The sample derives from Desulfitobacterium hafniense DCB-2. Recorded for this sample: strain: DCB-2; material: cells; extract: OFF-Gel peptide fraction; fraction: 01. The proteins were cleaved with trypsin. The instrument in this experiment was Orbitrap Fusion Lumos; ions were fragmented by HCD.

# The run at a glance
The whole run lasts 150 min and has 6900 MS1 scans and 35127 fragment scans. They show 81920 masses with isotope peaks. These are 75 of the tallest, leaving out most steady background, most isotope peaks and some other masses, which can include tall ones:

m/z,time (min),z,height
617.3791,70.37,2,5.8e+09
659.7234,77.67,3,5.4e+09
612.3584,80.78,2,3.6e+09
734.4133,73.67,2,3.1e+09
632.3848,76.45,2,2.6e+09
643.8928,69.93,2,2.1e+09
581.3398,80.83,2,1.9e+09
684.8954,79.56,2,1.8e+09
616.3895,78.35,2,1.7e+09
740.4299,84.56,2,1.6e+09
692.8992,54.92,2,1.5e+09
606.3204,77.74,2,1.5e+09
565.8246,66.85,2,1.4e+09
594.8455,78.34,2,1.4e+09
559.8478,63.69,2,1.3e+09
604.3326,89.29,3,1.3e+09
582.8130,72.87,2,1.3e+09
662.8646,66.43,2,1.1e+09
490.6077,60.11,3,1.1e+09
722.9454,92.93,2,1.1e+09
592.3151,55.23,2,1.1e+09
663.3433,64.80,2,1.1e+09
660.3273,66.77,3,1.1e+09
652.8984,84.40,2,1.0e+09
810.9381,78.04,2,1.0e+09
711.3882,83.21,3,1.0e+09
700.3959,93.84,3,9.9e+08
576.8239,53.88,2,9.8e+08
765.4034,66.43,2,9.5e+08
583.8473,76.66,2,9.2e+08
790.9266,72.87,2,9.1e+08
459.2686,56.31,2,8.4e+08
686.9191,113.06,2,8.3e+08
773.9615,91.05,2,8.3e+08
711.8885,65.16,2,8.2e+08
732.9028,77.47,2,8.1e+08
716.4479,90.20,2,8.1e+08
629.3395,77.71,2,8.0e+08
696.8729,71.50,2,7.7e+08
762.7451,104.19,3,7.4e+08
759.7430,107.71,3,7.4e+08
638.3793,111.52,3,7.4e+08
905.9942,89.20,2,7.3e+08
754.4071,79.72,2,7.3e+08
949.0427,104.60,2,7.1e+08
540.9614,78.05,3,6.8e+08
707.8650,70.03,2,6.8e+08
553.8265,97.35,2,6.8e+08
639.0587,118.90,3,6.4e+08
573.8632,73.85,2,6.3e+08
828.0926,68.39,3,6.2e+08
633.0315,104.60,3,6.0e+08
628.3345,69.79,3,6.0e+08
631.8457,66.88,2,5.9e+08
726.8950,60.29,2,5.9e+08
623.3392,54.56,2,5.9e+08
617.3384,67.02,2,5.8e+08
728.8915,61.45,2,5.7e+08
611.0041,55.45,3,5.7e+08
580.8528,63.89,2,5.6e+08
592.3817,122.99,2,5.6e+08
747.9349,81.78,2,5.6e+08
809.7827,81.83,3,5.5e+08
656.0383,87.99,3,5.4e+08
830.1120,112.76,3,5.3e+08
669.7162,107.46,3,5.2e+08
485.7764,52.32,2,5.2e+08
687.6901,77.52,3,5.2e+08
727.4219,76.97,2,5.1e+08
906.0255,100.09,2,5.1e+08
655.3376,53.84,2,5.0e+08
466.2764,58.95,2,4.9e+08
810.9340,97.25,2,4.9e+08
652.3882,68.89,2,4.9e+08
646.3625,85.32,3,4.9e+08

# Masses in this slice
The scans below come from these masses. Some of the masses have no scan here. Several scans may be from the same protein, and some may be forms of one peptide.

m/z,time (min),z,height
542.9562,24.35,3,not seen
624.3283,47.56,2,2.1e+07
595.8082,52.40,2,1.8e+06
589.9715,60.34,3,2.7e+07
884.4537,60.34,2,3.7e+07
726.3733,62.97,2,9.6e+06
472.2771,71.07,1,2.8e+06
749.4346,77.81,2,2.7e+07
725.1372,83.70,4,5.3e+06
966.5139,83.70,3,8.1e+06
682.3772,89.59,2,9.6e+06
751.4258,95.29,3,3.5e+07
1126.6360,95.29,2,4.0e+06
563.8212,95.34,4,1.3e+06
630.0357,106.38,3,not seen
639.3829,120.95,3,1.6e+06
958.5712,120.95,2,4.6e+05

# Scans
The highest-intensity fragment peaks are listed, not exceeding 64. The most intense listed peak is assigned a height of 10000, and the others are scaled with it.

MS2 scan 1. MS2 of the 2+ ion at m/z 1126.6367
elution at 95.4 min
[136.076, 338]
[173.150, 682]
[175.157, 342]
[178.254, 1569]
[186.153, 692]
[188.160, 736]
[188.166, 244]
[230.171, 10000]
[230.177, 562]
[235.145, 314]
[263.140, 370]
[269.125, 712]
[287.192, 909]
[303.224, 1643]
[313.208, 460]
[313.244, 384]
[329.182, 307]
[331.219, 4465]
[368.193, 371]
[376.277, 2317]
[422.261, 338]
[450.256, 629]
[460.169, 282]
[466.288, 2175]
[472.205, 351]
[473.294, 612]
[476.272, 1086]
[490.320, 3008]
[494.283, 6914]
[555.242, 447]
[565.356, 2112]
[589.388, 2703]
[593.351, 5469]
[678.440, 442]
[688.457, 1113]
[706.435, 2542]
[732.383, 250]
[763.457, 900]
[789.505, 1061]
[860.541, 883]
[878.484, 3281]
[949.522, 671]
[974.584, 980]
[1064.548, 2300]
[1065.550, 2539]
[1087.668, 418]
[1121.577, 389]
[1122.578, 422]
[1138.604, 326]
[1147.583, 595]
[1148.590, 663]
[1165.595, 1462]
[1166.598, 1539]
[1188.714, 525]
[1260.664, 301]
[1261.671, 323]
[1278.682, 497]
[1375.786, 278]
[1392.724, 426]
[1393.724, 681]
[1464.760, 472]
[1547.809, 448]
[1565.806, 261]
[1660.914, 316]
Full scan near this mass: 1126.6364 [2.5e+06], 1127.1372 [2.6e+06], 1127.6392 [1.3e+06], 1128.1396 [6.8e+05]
Best hit: (tmt)-TYVLGDADTINATVVNK(tmt)
Conf.: 0.99
What each peak is:
230.171: whole tag
494.283: b2
593.351: b3
331.219: b1
878.484: b6
490.320: y2
589.388: y3
706.435: b4
1065.550: b8 iso1
376.277: y1
1064.548: b8
466.288: a2
565.356: a3
303.224: a1
1166.598: b9 iso1
1165.595: b9
688.457: y4
476.272: b2-H2O
789.505: y5
974.584: y7
763.457: b5
860.541: y6
1393.724: b11 iso1
949.522: b7
1148.590: b9-H2O iso1
473.294: y2-NH3
1147.583: b9-H2O
1188.714: y9
1278.682: b10
678.440: a4
1392.724: b11
1087.668: y8
263.140: YV internal
136.076: Y immonium
1261.671: b10-H2O iso1
235.145: YV-CO internal
329.182: TIN internal
1260.664: b10-H2O

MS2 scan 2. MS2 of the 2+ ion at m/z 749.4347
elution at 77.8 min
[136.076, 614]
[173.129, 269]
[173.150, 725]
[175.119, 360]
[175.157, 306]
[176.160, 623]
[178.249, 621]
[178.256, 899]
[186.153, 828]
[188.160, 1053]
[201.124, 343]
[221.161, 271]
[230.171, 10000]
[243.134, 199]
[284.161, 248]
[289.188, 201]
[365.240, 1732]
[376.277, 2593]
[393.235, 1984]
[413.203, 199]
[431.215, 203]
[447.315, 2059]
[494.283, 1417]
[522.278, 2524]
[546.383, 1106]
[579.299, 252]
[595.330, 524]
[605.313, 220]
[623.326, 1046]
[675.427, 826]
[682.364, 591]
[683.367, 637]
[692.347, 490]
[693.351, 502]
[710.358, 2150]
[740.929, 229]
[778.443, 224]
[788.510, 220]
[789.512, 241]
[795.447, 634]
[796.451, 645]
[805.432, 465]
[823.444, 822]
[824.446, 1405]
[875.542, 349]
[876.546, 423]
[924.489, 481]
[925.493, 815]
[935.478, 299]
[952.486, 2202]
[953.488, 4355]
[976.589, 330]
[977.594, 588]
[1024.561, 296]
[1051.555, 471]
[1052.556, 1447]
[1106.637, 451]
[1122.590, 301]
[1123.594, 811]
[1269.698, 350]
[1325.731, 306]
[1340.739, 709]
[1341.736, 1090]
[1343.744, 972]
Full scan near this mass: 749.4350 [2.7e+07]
Best hit: (tmt)-YETSLEVAK(tmt)
Conf.: 0.99
What each peak is:
230.171: whole tag
376.277: y1
522.278: b2
952.486: b6
710.358: b4
447.315: y2
393.235: b1
365.240: a1
494.283: a2
546.383: y3
623.326: b3
675.427: y4
823.444: b5
796.451: a5 iso1
795.447: a5
136.076: Y immonium
682.364: a4
595.330: a3
692.347: b4-H2O
924.489: a6
1051.555: b7
805.432: b5-H2O
875.542: y6
201.124: SL internal
976.589: y7
1122.590: b8
173.129: SL-CO internal
788.510: y5
605.313: b3-H2O
431.215: ETSL internal
243.134: LE internal

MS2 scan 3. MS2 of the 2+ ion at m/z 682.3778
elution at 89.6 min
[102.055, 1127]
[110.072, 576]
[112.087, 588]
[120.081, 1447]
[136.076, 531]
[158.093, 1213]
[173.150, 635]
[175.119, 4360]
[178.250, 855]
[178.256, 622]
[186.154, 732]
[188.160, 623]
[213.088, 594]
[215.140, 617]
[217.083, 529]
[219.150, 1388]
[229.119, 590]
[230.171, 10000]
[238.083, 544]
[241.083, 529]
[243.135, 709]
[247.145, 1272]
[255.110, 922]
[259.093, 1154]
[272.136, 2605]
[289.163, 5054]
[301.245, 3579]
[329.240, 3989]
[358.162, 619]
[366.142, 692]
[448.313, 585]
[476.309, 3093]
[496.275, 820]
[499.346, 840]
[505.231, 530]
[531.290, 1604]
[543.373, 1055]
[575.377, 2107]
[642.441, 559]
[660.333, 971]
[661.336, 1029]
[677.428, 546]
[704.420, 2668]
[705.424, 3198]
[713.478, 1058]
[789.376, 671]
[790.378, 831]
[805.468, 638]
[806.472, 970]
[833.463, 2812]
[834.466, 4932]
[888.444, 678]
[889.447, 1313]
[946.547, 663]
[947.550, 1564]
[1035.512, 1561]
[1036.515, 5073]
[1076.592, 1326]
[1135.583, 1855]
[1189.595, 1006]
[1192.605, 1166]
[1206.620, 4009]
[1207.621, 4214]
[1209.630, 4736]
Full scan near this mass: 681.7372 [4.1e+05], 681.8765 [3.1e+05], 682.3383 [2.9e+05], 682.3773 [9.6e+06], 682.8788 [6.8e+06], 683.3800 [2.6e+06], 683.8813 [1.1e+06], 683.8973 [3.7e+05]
Best hit: (tmt)-VFVEELENR
Conf.: 0.99
What each peak is:
230.171: whole tag
289.163: y2
175.119: y1
329.240: b1
301.245: a1
476.309: b2
833.463: b5
704.420: b4
272.136: y2-NH3
575.377: b3
531.290: y4
1035.512: y8
120.081: F immonium
158.093: y1-NH3
102.055: E immonium
660.333: y5
888.444: y7
789.376: y6
946.547: b6
805.468: a5
358.162: VEE internal
112.087: R-NH3 immonium
448.313: a2
505.231: FVEE internal

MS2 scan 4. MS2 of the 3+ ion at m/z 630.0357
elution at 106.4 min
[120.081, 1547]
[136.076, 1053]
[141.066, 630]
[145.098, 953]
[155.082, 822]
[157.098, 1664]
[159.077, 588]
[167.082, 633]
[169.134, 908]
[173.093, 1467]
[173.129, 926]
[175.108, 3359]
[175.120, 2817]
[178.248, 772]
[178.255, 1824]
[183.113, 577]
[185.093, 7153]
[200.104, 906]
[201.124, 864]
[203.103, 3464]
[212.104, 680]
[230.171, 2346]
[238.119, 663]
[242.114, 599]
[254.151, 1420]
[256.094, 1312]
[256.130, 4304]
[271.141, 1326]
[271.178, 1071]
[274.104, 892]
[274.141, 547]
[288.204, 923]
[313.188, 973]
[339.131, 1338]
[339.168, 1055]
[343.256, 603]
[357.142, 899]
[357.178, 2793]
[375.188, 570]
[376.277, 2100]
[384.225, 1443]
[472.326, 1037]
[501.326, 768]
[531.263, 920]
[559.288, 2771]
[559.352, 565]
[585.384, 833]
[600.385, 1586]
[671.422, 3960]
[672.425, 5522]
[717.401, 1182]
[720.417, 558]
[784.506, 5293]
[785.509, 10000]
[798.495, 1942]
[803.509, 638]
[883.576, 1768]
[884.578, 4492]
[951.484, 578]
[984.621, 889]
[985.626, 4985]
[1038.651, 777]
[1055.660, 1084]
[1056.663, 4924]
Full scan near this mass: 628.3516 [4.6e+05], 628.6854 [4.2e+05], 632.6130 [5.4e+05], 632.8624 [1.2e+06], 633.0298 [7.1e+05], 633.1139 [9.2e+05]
Best hit: (tmt)-LLEVNIIM(ox)PDEK(tmt)
Conf.: 0.90
What each peak is:
230.171: whole tag
376.277: y1
798.495: b5
717.401: y4
585.384: b3
343.256: b1

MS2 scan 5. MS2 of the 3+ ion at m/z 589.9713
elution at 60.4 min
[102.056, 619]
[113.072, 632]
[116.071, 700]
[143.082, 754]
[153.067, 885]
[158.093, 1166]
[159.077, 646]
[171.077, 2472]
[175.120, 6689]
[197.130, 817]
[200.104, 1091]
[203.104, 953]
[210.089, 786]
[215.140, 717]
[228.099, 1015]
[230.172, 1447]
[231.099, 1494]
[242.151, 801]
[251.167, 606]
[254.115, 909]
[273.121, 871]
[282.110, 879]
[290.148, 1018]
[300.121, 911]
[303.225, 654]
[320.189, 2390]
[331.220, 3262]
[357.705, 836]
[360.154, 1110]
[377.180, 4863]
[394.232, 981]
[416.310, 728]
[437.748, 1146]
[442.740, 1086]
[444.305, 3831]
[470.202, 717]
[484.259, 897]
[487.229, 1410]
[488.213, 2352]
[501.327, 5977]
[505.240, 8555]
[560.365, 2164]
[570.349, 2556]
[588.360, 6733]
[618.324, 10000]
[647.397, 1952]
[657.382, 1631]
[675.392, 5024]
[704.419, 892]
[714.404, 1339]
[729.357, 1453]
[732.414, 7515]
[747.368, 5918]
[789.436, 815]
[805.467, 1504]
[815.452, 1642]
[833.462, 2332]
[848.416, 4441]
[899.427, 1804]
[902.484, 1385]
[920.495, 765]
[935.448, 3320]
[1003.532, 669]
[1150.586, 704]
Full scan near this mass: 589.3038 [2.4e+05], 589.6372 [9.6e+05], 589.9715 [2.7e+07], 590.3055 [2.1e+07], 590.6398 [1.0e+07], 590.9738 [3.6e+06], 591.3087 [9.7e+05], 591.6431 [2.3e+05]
Best hit: (tmt)-TLGSSGTSTEIQSDR
Conf.: 0.99
What each peak is:
618.324: y5
505.240: y4
732.414: b6
588.360: b4
175.120: y1
501.327: b3
747.368: y6
675.392: b5
377.180: y3
848.416: y7
444.305: b2
935.448: y8
331.220: b1
570.349: b4-H2O
488.213: y4-NH3
833.462: b7
560.365: a4
647.397: a5
815.452: b7-H2O
657.382: b5-H2O
805.467: a7
231.099: TE internal
729.357: y6-H2O
230.172: whole tag
487.229: y4-H2O
902.484: b8-H2O
714.404: b6-H2O
158.093: y1-NH3
360.154: y3-NH3
290.148: y2
203.104: TE-CO internal
704.419: a6
273.121: y2-NH3
242.151: IQ internal
920.495: b8
416.310: a2
1150.586: b10
1003.532: b9-H2O
303.225: a1
159.077: GT internal
102.056: E immonium

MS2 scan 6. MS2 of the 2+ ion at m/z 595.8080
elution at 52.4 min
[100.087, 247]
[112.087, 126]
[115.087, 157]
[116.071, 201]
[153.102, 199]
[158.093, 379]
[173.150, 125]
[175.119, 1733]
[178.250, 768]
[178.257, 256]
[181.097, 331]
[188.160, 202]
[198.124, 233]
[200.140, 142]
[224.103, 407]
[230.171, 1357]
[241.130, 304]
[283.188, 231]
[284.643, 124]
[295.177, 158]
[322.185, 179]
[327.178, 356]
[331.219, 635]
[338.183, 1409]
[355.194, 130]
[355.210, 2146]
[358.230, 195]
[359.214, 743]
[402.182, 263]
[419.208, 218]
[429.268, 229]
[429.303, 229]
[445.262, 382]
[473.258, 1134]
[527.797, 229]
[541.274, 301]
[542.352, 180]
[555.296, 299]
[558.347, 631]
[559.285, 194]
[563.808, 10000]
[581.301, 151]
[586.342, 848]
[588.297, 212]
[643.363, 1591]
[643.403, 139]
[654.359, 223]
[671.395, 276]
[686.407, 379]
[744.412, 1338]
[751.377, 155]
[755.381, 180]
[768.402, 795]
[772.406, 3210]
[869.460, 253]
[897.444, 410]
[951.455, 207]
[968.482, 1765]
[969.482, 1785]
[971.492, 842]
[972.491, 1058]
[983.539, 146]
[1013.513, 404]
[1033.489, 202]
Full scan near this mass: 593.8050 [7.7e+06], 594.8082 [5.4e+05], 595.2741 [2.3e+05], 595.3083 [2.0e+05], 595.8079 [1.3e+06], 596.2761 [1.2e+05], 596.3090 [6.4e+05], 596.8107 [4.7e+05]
Best hit: (tmt)-ENLGEPM(ox)R
Conf.: 0.99
What each peak is:
563.808: p-CH4SO 2+
772.406: b5
355.210: y3-CH4SO
175.119: y1
643.363: b4
230.171: whole tag
744.412: a5
473.258: b2
586.342: b3
768.402: y7-CH4SO
359.214: b1
331.219: a1
558.347: a3
445.262: a2
158.093: y1-NH3
541.274: y5-CH4SO
402.182: y3-NH3
869.460: b6
654.359: y6-CH4SO
419.208: y3
755.381: b5-NH3
112.087: R-NH3 immonium

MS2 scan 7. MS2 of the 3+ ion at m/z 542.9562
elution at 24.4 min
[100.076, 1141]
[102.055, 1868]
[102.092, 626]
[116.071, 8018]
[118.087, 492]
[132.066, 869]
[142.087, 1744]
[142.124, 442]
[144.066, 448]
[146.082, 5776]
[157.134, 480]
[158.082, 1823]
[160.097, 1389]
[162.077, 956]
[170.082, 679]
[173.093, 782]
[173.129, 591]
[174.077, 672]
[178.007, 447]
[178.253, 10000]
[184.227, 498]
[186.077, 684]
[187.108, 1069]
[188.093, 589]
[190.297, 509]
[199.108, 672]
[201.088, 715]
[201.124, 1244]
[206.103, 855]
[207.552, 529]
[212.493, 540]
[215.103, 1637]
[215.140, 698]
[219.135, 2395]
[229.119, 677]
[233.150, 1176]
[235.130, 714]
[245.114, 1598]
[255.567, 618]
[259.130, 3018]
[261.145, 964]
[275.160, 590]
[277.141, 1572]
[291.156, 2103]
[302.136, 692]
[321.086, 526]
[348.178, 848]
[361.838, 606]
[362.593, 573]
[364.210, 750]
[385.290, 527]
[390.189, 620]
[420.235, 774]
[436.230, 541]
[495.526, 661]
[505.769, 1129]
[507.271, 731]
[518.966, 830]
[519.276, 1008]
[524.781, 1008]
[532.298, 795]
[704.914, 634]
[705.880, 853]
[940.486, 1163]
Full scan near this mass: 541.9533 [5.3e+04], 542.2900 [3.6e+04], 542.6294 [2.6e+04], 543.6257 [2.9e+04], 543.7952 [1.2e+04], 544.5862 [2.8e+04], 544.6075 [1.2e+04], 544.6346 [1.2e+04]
Best hit: not identified

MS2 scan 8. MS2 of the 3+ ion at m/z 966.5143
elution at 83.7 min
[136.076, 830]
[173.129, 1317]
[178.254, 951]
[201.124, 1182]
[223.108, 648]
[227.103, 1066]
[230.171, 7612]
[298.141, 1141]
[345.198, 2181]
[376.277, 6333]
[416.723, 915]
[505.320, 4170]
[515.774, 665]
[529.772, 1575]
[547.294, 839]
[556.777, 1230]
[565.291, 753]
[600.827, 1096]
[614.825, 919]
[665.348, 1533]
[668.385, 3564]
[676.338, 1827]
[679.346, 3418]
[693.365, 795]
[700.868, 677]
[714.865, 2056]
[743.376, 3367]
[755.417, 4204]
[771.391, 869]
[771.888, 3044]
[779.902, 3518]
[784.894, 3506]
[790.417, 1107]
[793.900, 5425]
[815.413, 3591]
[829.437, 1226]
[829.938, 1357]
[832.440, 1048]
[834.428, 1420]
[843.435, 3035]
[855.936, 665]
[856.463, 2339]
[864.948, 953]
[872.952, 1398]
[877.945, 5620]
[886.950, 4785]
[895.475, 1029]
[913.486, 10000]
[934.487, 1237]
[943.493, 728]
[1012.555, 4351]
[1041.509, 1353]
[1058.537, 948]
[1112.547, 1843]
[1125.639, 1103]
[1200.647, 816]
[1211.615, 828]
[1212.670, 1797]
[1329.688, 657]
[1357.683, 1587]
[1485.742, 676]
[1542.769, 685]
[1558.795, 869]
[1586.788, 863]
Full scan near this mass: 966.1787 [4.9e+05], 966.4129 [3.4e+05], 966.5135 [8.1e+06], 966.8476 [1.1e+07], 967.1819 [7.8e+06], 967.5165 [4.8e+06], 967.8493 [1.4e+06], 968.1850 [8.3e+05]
Best hit: (tmt)-DTTERPEAVEAGTVSLVGTSYEK(tmt)
Conf.: 0.99
What each peak is:
913.486: y6
230.171: whole tag
376.277: y1
877.945: b15-H2O 2+
793.900: b13 2+
886.950: b15 2+
1012.555: y7
755.417: y4
505.320: y2
815.413: b5-NH3
668.385: y3
784.894: b13-H2O 2+
679.346: b10 2+
743.376: b12 2+
843.435: b14 2+
856.463: y5
345.198: b1
714.865: b11 2+
1112.547: b8-NH3
676.338: b4
1212.670: y9
1357.683: b10
529.772: b7 2+
834.428: b14-H2O 2+
1041.509: b7-NH3
173.129: TV-CO internal
934.487: b16-H2O 2+
556.777: b8-NH3 2+
201.124: TV internal
298.141: PEA internal
1125.639: y8
227.103: PE internal
832.440: b5
895.475: y6-H2O
1058.537: b7
614.825: b9 2+
416.723: b5 2+
1558.795: a13
1586.788: b13
547.294: b3
136.076: Y immonium
1211.615: b9-NH3
565.291: b8 2+
943.493: b16 2+
1485.742: b12
1329.688: a10

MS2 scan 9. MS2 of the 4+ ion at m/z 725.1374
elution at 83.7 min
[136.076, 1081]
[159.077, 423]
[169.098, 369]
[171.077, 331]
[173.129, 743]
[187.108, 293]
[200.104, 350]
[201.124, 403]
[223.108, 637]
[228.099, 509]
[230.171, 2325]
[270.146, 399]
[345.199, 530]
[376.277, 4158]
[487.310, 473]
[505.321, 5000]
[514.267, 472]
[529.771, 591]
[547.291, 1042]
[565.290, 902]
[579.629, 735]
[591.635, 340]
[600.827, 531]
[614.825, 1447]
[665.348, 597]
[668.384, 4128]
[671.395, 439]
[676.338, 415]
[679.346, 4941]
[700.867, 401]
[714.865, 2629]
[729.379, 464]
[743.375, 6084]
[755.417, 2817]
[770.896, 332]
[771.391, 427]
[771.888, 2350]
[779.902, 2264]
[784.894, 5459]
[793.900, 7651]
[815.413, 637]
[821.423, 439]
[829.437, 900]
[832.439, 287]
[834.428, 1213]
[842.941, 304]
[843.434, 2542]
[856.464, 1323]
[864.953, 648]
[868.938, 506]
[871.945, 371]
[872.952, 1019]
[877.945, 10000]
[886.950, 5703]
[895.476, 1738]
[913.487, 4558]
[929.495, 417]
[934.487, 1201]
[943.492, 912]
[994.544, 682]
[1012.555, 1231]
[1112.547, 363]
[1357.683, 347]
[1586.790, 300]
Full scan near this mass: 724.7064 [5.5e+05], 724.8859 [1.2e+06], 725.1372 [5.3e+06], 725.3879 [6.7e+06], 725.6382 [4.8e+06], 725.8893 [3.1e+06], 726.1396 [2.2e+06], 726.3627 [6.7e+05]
Same neutral mass as scan 8, in a different charge state and at about the same time. The peaks in common include that scan's b16 2+, y1, y2, y3, y4, y5, y6 and y7.
Best hit: (tmt)-DTTERPEAVEAGTVSLVGTSYEK(tmt)
Conf.: 0.99
What each peak is:
877.945: b15-H2O 2+
793.900: b13 2+
743.375: b12 2+
886.950: b15 2+
784.894: b13-H2O 2+
505.321: y2
679.346: b10 2+
913.487: y6
376.277: y1
668.384: y3
755.417: y4
714.865: b11 2+
843.434: b14 2+
230.171: whole tag
895.476: y6-H2O
614.825: b9 2+
856.464: y5
1012.555: y7
834.428: b14-H2O 2+
934.487: b16-H2O 2+
136.076: Y immonium
547.291: b3
943.492: b16 2+
565.290: b8 2+
173.129: TV-CO internal
994.544: y7-H2O
815.413: b5-NH3
529.771: b7 2+
345.199: b1
487.310: y2-H2O
159.077: GT internal
929.495: b6
676.338: b4
201.124: TV internal
169.098: VS-H2O internal
1112.547: b8-NH3
1357.683: b10
1586.790: b13
187.108: VS internal
832.439: b5

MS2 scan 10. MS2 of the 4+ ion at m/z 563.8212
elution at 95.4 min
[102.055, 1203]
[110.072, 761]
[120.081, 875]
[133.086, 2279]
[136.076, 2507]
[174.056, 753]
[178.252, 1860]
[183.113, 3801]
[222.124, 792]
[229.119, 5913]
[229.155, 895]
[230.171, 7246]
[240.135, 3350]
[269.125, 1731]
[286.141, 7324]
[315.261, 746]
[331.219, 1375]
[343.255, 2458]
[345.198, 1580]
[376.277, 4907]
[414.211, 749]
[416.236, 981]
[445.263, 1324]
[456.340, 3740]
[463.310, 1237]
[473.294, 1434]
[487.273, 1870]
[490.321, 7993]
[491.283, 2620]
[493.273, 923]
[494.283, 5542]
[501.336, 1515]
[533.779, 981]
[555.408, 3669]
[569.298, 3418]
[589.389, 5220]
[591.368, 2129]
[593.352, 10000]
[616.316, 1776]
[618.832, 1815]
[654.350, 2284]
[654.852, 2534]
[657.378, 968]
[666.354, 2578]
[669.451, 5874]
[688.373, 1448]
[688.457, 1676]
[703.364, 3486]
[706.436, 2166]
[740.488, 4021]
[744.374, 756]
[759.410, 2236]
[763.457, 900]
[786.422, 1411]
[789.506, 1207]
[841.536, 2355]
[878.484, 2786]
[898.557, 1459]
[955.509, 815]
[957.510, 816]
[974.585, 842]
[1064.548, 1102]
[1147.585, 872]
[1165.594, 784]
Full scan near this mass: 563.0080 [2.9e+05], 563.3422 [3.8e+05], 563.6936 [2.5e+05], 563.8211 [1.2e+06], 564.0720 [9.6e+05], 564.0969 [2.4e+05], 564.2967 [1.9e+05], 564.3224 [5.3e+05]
The same neutral mass as scan 1, at another charge and at about the same time. The peaks in common include that scan's b8, b9, y1, y2, y3, y4, y5 and y7.
Best hit: (tmt)-TYVLGDADTINATVVNK(tmt)
Conf.: 0.99
What each peak is:
593.352: b3
490.321: y2
286.141: LGD internal
230.171: whole tag
494.283: b2
589.389: y3
376.277: y1
878.484: b6
136.076: Y immonium
706.436: b4
688.457: y4
473.294: y2-NH3
331.219: b1
789.506: y5
1064.548: b8
763.457: b5
1147.585: b9-H2O
974.585: y7
1165.594: b9

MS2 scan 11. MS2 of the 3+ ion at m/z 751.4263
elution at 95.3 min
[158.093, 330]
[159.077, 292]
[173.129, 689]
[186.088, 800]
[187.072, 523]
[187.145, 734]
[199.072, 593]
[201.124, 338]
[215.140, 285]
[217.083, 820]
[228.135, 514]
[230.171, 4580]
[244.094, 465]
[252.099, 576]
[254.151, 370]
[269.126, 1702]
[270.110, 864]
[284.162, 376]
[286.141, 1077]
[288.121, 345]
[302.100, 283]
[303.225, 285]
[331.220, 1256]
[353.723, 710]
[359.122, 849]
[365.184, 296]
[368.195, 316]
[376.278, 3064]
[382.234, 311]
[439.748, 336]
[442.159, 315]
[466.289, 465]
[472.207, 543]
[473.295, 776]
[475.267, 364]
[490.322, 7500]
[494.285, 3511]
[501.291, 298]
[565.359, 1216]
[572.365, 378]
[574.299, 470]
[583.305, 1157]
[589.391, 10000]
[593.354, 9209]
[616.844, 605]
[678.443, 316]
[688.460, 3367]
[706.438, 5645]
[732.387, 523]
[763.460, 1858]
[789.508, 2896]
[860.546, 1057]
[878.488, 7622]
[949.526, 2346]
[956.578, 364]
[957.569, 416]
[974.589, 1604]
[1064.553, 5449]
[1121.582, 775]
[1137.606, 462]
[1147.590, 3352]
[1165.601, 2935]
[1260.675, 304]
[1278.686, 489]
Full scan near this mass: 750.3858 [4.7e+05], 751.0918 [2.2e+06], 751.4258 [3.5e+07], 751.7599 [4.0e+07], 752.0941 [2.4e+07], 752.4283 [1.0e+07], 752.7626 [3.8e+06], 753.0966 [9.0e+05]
The same neutral mass as scan 10, in a different charge state and at about the same time. Recurring here: that scan's b8, b9, y1, y2, y3, y4, y5 and y7.
Best hit: (tmt)-TYVLGDADTINATVVNK(tmt)
Conf.: 0.99
What each peak is:
589.391: y3
593.354: b3
878.488: b6
490.322: y2
706.438: b4
1064.553: b8
230.171: whole tag
494.285: b2
688.460: y4
1147.590: b9-H2O
376.278: y1
1165.601: b9
789.508: y5
949.526: b7
763.460: b5
974.589: y7
331.220: b1
565.359: a3
286.141: LGD internal
860.546: y6
270.110: ADT-H2O internal
359.122: GDAD internal
217.083: DT internal
186.088: NA internal
473.295: y2-NH3
187.145: TI-CO internal
173.129: TV-CO internal
199.072: DT-H2O internal
187.072: DA internal
228.135: IN internal
1278.686: b10
244.094: GDA internal
466.289: a2
1137.606: a9
957.569: y7-NH3
572.365: y3-NH3
956.578: y7-H2O
288.121: ADT internal
201.124: TV internal
158.093: NA-CO internal
678.443: a4
1260.675: b10-H2O
159.077: DA-CO internal
303.225: a1
215.140: TI internal
302.100: DAD internal

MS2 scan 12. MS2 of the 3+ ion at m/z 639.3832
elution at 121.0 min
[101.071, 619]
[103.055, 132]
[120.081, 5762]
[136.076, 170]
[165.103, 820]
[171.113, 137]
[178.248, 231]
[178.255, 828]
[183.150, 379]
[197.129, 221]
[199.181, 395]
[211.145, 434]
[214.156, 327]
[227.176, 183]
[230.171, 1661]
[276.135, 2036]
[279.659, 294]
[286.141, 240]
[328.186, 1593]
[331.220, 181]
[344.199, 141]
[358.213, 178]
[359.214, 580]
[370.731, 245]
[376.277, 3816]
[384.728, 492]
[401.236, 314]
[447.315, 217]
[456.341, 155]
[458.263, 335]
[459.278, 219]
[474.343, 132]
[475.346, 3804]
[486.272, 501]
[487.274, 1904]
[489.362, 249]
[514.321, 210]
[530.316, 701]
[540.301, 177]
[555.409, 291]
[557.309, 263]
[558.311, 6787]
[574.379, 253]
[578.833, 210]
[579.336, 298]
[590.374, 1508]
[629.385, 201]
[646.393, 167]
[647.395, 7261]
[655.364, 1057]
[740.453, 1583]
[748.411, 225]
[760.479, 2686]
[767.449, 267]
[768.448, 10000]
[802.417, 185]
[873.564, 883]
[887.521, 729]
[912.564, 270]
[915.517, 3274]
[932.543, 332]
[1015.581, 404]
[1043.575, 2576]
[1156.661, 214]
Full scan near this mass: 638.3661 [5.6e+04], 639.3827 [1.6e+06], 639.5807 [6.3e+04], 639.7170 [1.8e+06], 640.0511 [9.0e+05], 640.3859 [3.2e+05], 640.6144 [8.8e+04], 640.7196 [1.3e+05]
Best hit: (tmt)-EQAPLFQLLGDVK(tmt)
Conf.: 0.99
What each peak is:
768.448: b5
647.395: y4
558.311: b3
120.081: F immonium
376.277: y1
475.346: y2
915.517: b6
760.479: y5
1043.575: b7
276.135: FQ internal
487.274: b2
230.171: whole tag
740.453: a5
590.374: y3
655.364: b4
873.564: y6
887.521: a6
530.316: a3
101.071: Q immonium
359.214: b1
486.272: PLFQ internal
211.145: PL internal
1015.581: a7
199.181: LL-CO internal
183.150: PL-CO internal
286.141: LGD internal
459.278: a2
1156.661: b8
629.385: y4-H2O
227.176: LL internal
331.220: a1
358.213: PLF internal
540.301: b3-H2O
171.113: LG internal

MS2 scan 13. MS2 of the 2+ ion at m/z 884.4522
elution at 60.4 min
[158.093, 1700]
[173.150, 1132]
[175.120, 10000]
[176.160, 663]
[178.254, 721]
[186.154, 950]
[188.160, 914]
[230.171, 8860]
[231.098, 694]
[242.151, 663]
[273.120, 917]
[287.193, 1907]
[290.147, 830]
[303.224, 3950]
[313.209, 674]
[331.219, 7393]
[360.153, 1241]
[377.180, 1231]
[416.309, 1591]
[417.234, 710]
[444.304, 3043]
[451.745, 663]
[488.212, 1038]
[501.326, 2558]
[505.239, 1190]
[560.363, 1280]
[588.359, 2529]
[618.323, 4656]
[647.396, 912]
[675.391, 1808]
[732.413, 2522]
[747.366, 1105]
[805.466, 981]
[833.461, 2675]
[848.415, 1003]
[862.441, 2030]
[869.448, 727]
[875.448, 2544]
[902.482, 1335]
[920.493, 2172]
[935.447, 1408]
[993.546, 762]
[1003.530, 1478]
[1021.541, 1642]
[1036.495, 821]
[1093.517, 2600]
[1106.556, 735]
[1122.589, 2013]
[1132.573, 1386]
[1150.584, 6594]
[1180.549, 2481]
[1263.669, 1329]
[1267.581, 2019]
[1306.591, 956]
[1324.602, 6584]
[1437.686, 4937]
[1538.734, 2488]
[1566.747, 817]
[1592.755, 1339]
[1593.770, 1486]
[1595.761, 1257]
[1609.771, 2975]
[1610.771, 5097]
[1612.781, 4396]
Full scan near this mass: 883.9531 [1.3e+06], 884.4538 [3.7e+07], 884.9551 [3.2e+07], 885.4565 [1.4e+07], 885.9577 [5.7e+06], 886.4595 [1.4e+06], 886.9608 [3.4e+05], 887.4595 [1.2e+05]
The same neutral mass as scan 5, at another charge and at about the same time. The peaks in common include that scan's y1, y2, y3, y4, y5, y6, y7 and y8.
Best hit: (tmt)-TLGSSGTSTEIQSDR
Conf.: 0.99
What each peak is:
175.120: y1
230.171: whole tag
331.219: b1
1150.584: b10
1324.602: y13
1437.686: y14
618.323: y5
303.224: a1
444.304: b2
833.461: b7
1093.517: y10
501.326: b3
875.448: p-H2O 2+
588.359: b4
732.413: b6
1180.549: y11
920.493: b8
1267.581: y12
1122.589: a10
675.391: b5
158.093: y1-NH3
1021.541: b9
416.309: a2
1003.530: b9-H2O
935.447: y8
1132.573: b10-H2O
902.482: b8-H2O
1263.669: b11
560.363: a4
360.153: y3-NH3
377.180: y3
505.239: y4
747.366: y6
488.212: y4-NH3
848.415: y7
805.466: a7
1306.591: y13-H2O
273.120: y2-NH3
647.396: a5
290.147: y2
1036.495: y9
993.546: a9
231.098: TE internal
242.151: IQ internal

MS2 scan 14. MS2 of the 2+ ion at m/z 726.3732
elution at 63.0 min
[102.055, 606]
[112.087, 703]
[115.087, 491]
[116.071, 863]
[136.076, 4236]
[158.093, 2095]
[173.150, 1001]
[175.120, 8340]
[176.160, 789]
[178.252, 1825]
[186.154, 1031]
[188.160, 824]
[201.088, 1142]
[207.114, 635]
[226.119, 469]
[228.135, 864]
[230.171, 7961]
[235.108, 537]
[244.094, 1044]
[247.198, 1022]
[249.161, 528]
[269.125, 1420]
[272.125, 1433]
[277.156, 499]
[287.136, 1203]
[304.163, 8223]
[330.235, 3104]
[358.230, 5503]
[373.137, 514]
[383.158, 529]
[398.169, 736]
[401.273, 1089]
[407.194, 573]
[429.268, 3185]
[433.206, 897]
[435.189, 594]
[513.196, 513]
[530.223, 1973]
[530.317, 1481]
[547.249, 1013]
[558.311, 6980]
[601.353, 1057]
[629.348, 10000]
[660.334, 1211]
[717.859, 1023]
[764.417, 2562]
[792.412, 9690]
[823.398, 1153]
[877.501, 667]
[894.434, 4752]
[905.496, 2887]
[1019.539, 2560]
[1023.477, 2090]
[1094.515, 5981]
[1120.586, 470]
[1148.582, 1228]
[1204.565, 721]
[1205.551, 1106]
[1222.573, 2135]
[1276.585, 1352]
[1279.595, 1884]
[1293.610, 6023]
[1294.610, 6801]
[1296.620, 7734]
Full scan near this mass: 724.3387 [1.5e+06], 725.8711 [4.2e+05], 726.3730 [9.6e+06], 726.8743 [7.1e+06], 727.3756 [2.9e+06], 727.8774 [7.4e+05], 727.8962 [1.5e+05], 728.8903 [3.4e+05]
Best hit: (tmt)-QAEAYLNEER
Conf.: 0.99
What each peak is:
629.348: b4
792.412: b5
175.120: y1
304.163: y2
230.171: whole tag
558.311: b3
1094.515: y9
358.230: b1
894.434: y7
136.076: Y immonium
429.268: b2
330.235: a1
905.496: b6
764.417: a5
1019.539: b7
158.093: y1-NH3
1023.477: y8
530.223: y4-NH3
530.317: a3
272.125: AEA internal
1148.582: b8
660.334: y5
287.136: y2-NH3
823.398: y6
201.088: AE internal
401.273: a2
601.353: a4
244.094: NE internal
717.859: p-NH3 2+
547.249: y4
433.206: y3
228.135: LN internal
112.087: R-NH3 immonium
877.501: a6
207.114: AY-CO internal
102.055: E immonium
435.189: AEAY internal
235.108: AY internal
249.161: YL-CO internal
373.137: NEE internal
277.156: YL internal
1120.586: a8

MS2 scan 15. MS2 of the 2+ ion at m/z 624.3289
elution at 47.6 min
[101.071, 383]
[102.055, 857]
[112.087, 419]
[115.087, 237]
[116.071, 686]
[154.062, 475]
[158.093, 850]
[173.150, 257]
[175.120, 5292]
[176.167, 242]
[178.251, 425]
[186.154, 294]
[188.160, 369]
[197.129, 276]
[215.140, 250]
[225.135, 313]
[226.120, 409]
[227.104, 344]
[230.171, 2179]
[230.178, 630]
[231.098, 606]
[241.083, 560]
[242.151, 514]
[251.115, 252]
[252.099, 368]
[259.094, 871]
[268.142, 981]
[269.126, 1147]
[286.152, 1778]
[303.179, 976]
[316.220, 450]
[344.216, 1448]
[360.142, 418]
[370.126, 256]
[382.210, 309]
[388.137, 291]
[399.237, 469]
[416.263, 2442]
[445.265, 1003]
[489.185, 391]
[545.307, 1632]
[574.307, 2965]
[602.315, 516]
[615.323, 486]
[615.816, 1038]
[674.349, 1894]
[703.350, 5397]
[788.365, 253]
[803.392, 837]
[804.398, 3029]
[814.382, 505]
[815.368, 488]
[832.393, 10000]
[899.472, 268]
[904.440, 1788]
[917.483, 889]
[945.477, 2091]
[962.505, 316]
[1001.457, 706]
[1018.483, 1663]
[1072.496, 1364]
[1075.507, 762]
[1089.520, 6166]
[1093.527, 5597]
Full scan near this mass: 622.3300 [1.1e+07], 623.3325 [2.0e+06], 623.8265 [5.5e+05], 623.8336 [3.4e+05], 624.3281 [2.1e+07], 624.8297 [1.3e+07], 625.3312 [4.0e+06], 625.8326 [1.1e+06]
Best hit: (tmt)-NTEEEIQR
Conf.: 0.99
What each peak is:
832.393: b5
703.350: b4
175.120: y1
804.398: a5
574.307: b3
416.263: y3
230.171: whole tag
945.477: b6
674.349: y5
904.440: y7
286.152: y2-NH3
545.307: y4
344.216: b1
615.816: p-NH3 2+
445.265: b2
303.179: y2
917.483: a6
259.094: EE internal
102.055: E immonium
158.093: y1-NH3
803.392: y6
231.098: TE internal
241.083: EE-H2O internal
242.151: IQ internal
814.382: b5-H2O
815.368: b5-NH3
615.323: p-H2O 2+
399.237: y3-NH3
316.220: a1
112.087: R-NH3 immonium
360.142: TEE internal
489.185: TEEE internal
101.071: Q immonium
388.137: EEE internal
370.126: EEE-H2O internal

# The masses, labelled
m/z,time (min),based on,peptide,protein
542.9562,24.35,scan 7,unassigned,-
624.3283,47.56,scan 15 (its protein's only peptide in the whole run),(tmt)-NTEEEIQR,Formiminotransferase-cyclodeaminase (B8FUX7) (rests on one peptide)
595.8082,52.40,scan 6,(tmt)-ENLGEPM(ox)R,UDP-N-acetylglucosamine 2-epimerase (non-hydrolyzing) (B8FZ65)
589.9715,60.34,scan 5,(tmt)-TLGSSGTSTEIQSDR,Putative cell wall binding repeat 2-containing protein (B8FWI5)
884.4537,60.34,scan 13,(tmt)-TLGSSGTSTEIQSDR,Putative cell wall binding repeat 2-containing protein (B8FWI5)
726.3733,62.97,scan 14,(tmt)-QAEAYLNEER,cas1
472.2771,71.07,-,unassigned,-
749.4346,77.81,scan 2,(tmt)-YETSLEVAK(tmt),Putative cell wall binding repeat 2-containing protein (B8FWI5)
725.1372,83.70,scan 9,(tmt)-DTTERPEAVEAGTVSLVGTSYEK(tmt),UDP-N-acetylglucosamine 2-epimerase (non-hydrolyzing) (B8FZ65)
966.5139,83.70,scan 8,(tmt)-DTTERPEAVEAGTVSLVGTSYEK(tmt),UDP-N-acetylglucosamine 2-epimerase (non-hydrolyzing) (B8FZ65)
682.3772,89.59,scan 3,(tmt)-VFVEELENR,cas1
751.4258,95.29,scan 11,(tmt)-TYVLGDADTINATVVNK(tmt),Putative cell wall binding repeat 2-containing protein (B8FWI5)
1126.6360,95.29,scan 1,(tmt)-TYVLGDADTINATVVNK(tmt),Putative cell wall binding repeat 2-containing protein (B8FWI5)
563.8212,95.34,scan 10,(tmt)-TYVLGDADTINATVVNK(tmt),Putative cell wall binding repeat 2-containing protein (B8FWI5)
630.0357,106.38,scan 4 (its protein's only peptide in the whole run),(tmt)-LLEVNIIM(ox)PDEK(tmt),"Transcriptional regulator, GntR family (B8FSA8) (rests on one peptide)"
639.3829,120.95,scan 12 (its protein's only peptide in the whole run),(tmt)-EQAPLFQLLGDVK(tmt),Uncharacterized protein (B8FRQ6) (rests on one peptide)
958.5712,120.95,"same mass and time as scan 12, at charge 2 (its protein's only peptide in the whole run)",(tmt)-EQAPLFQLLGDVK(tmt),Uncharacterized protein (B8FRQ6) (rests on one peptide)

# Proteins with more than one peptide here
- Scans 1, 2, 5, 10, 11 and 13: 3 peptides of Putative cell wall binding repeat 2-containing protein (Dhaf_4482, B8FWI5). These scans cover residues 118-132, 238-246 and 302-318 of its 795 residues.
- Scans 3 and 14: 2 peptides of CRISPR-associated endonuclease Cas1 (cas1, Q24TT9). These scans cover residues 91-100 and 279-287 of its 331 residues.
- Scans 6, 8 and 9: 2 peptides of UDP-N-acetylglucosamine 2-epimerase (non-hydrolyzing) (Dhaf_4822, B8FZ65). These scans cover residues 215-222 and 308-330 of its 374 residues.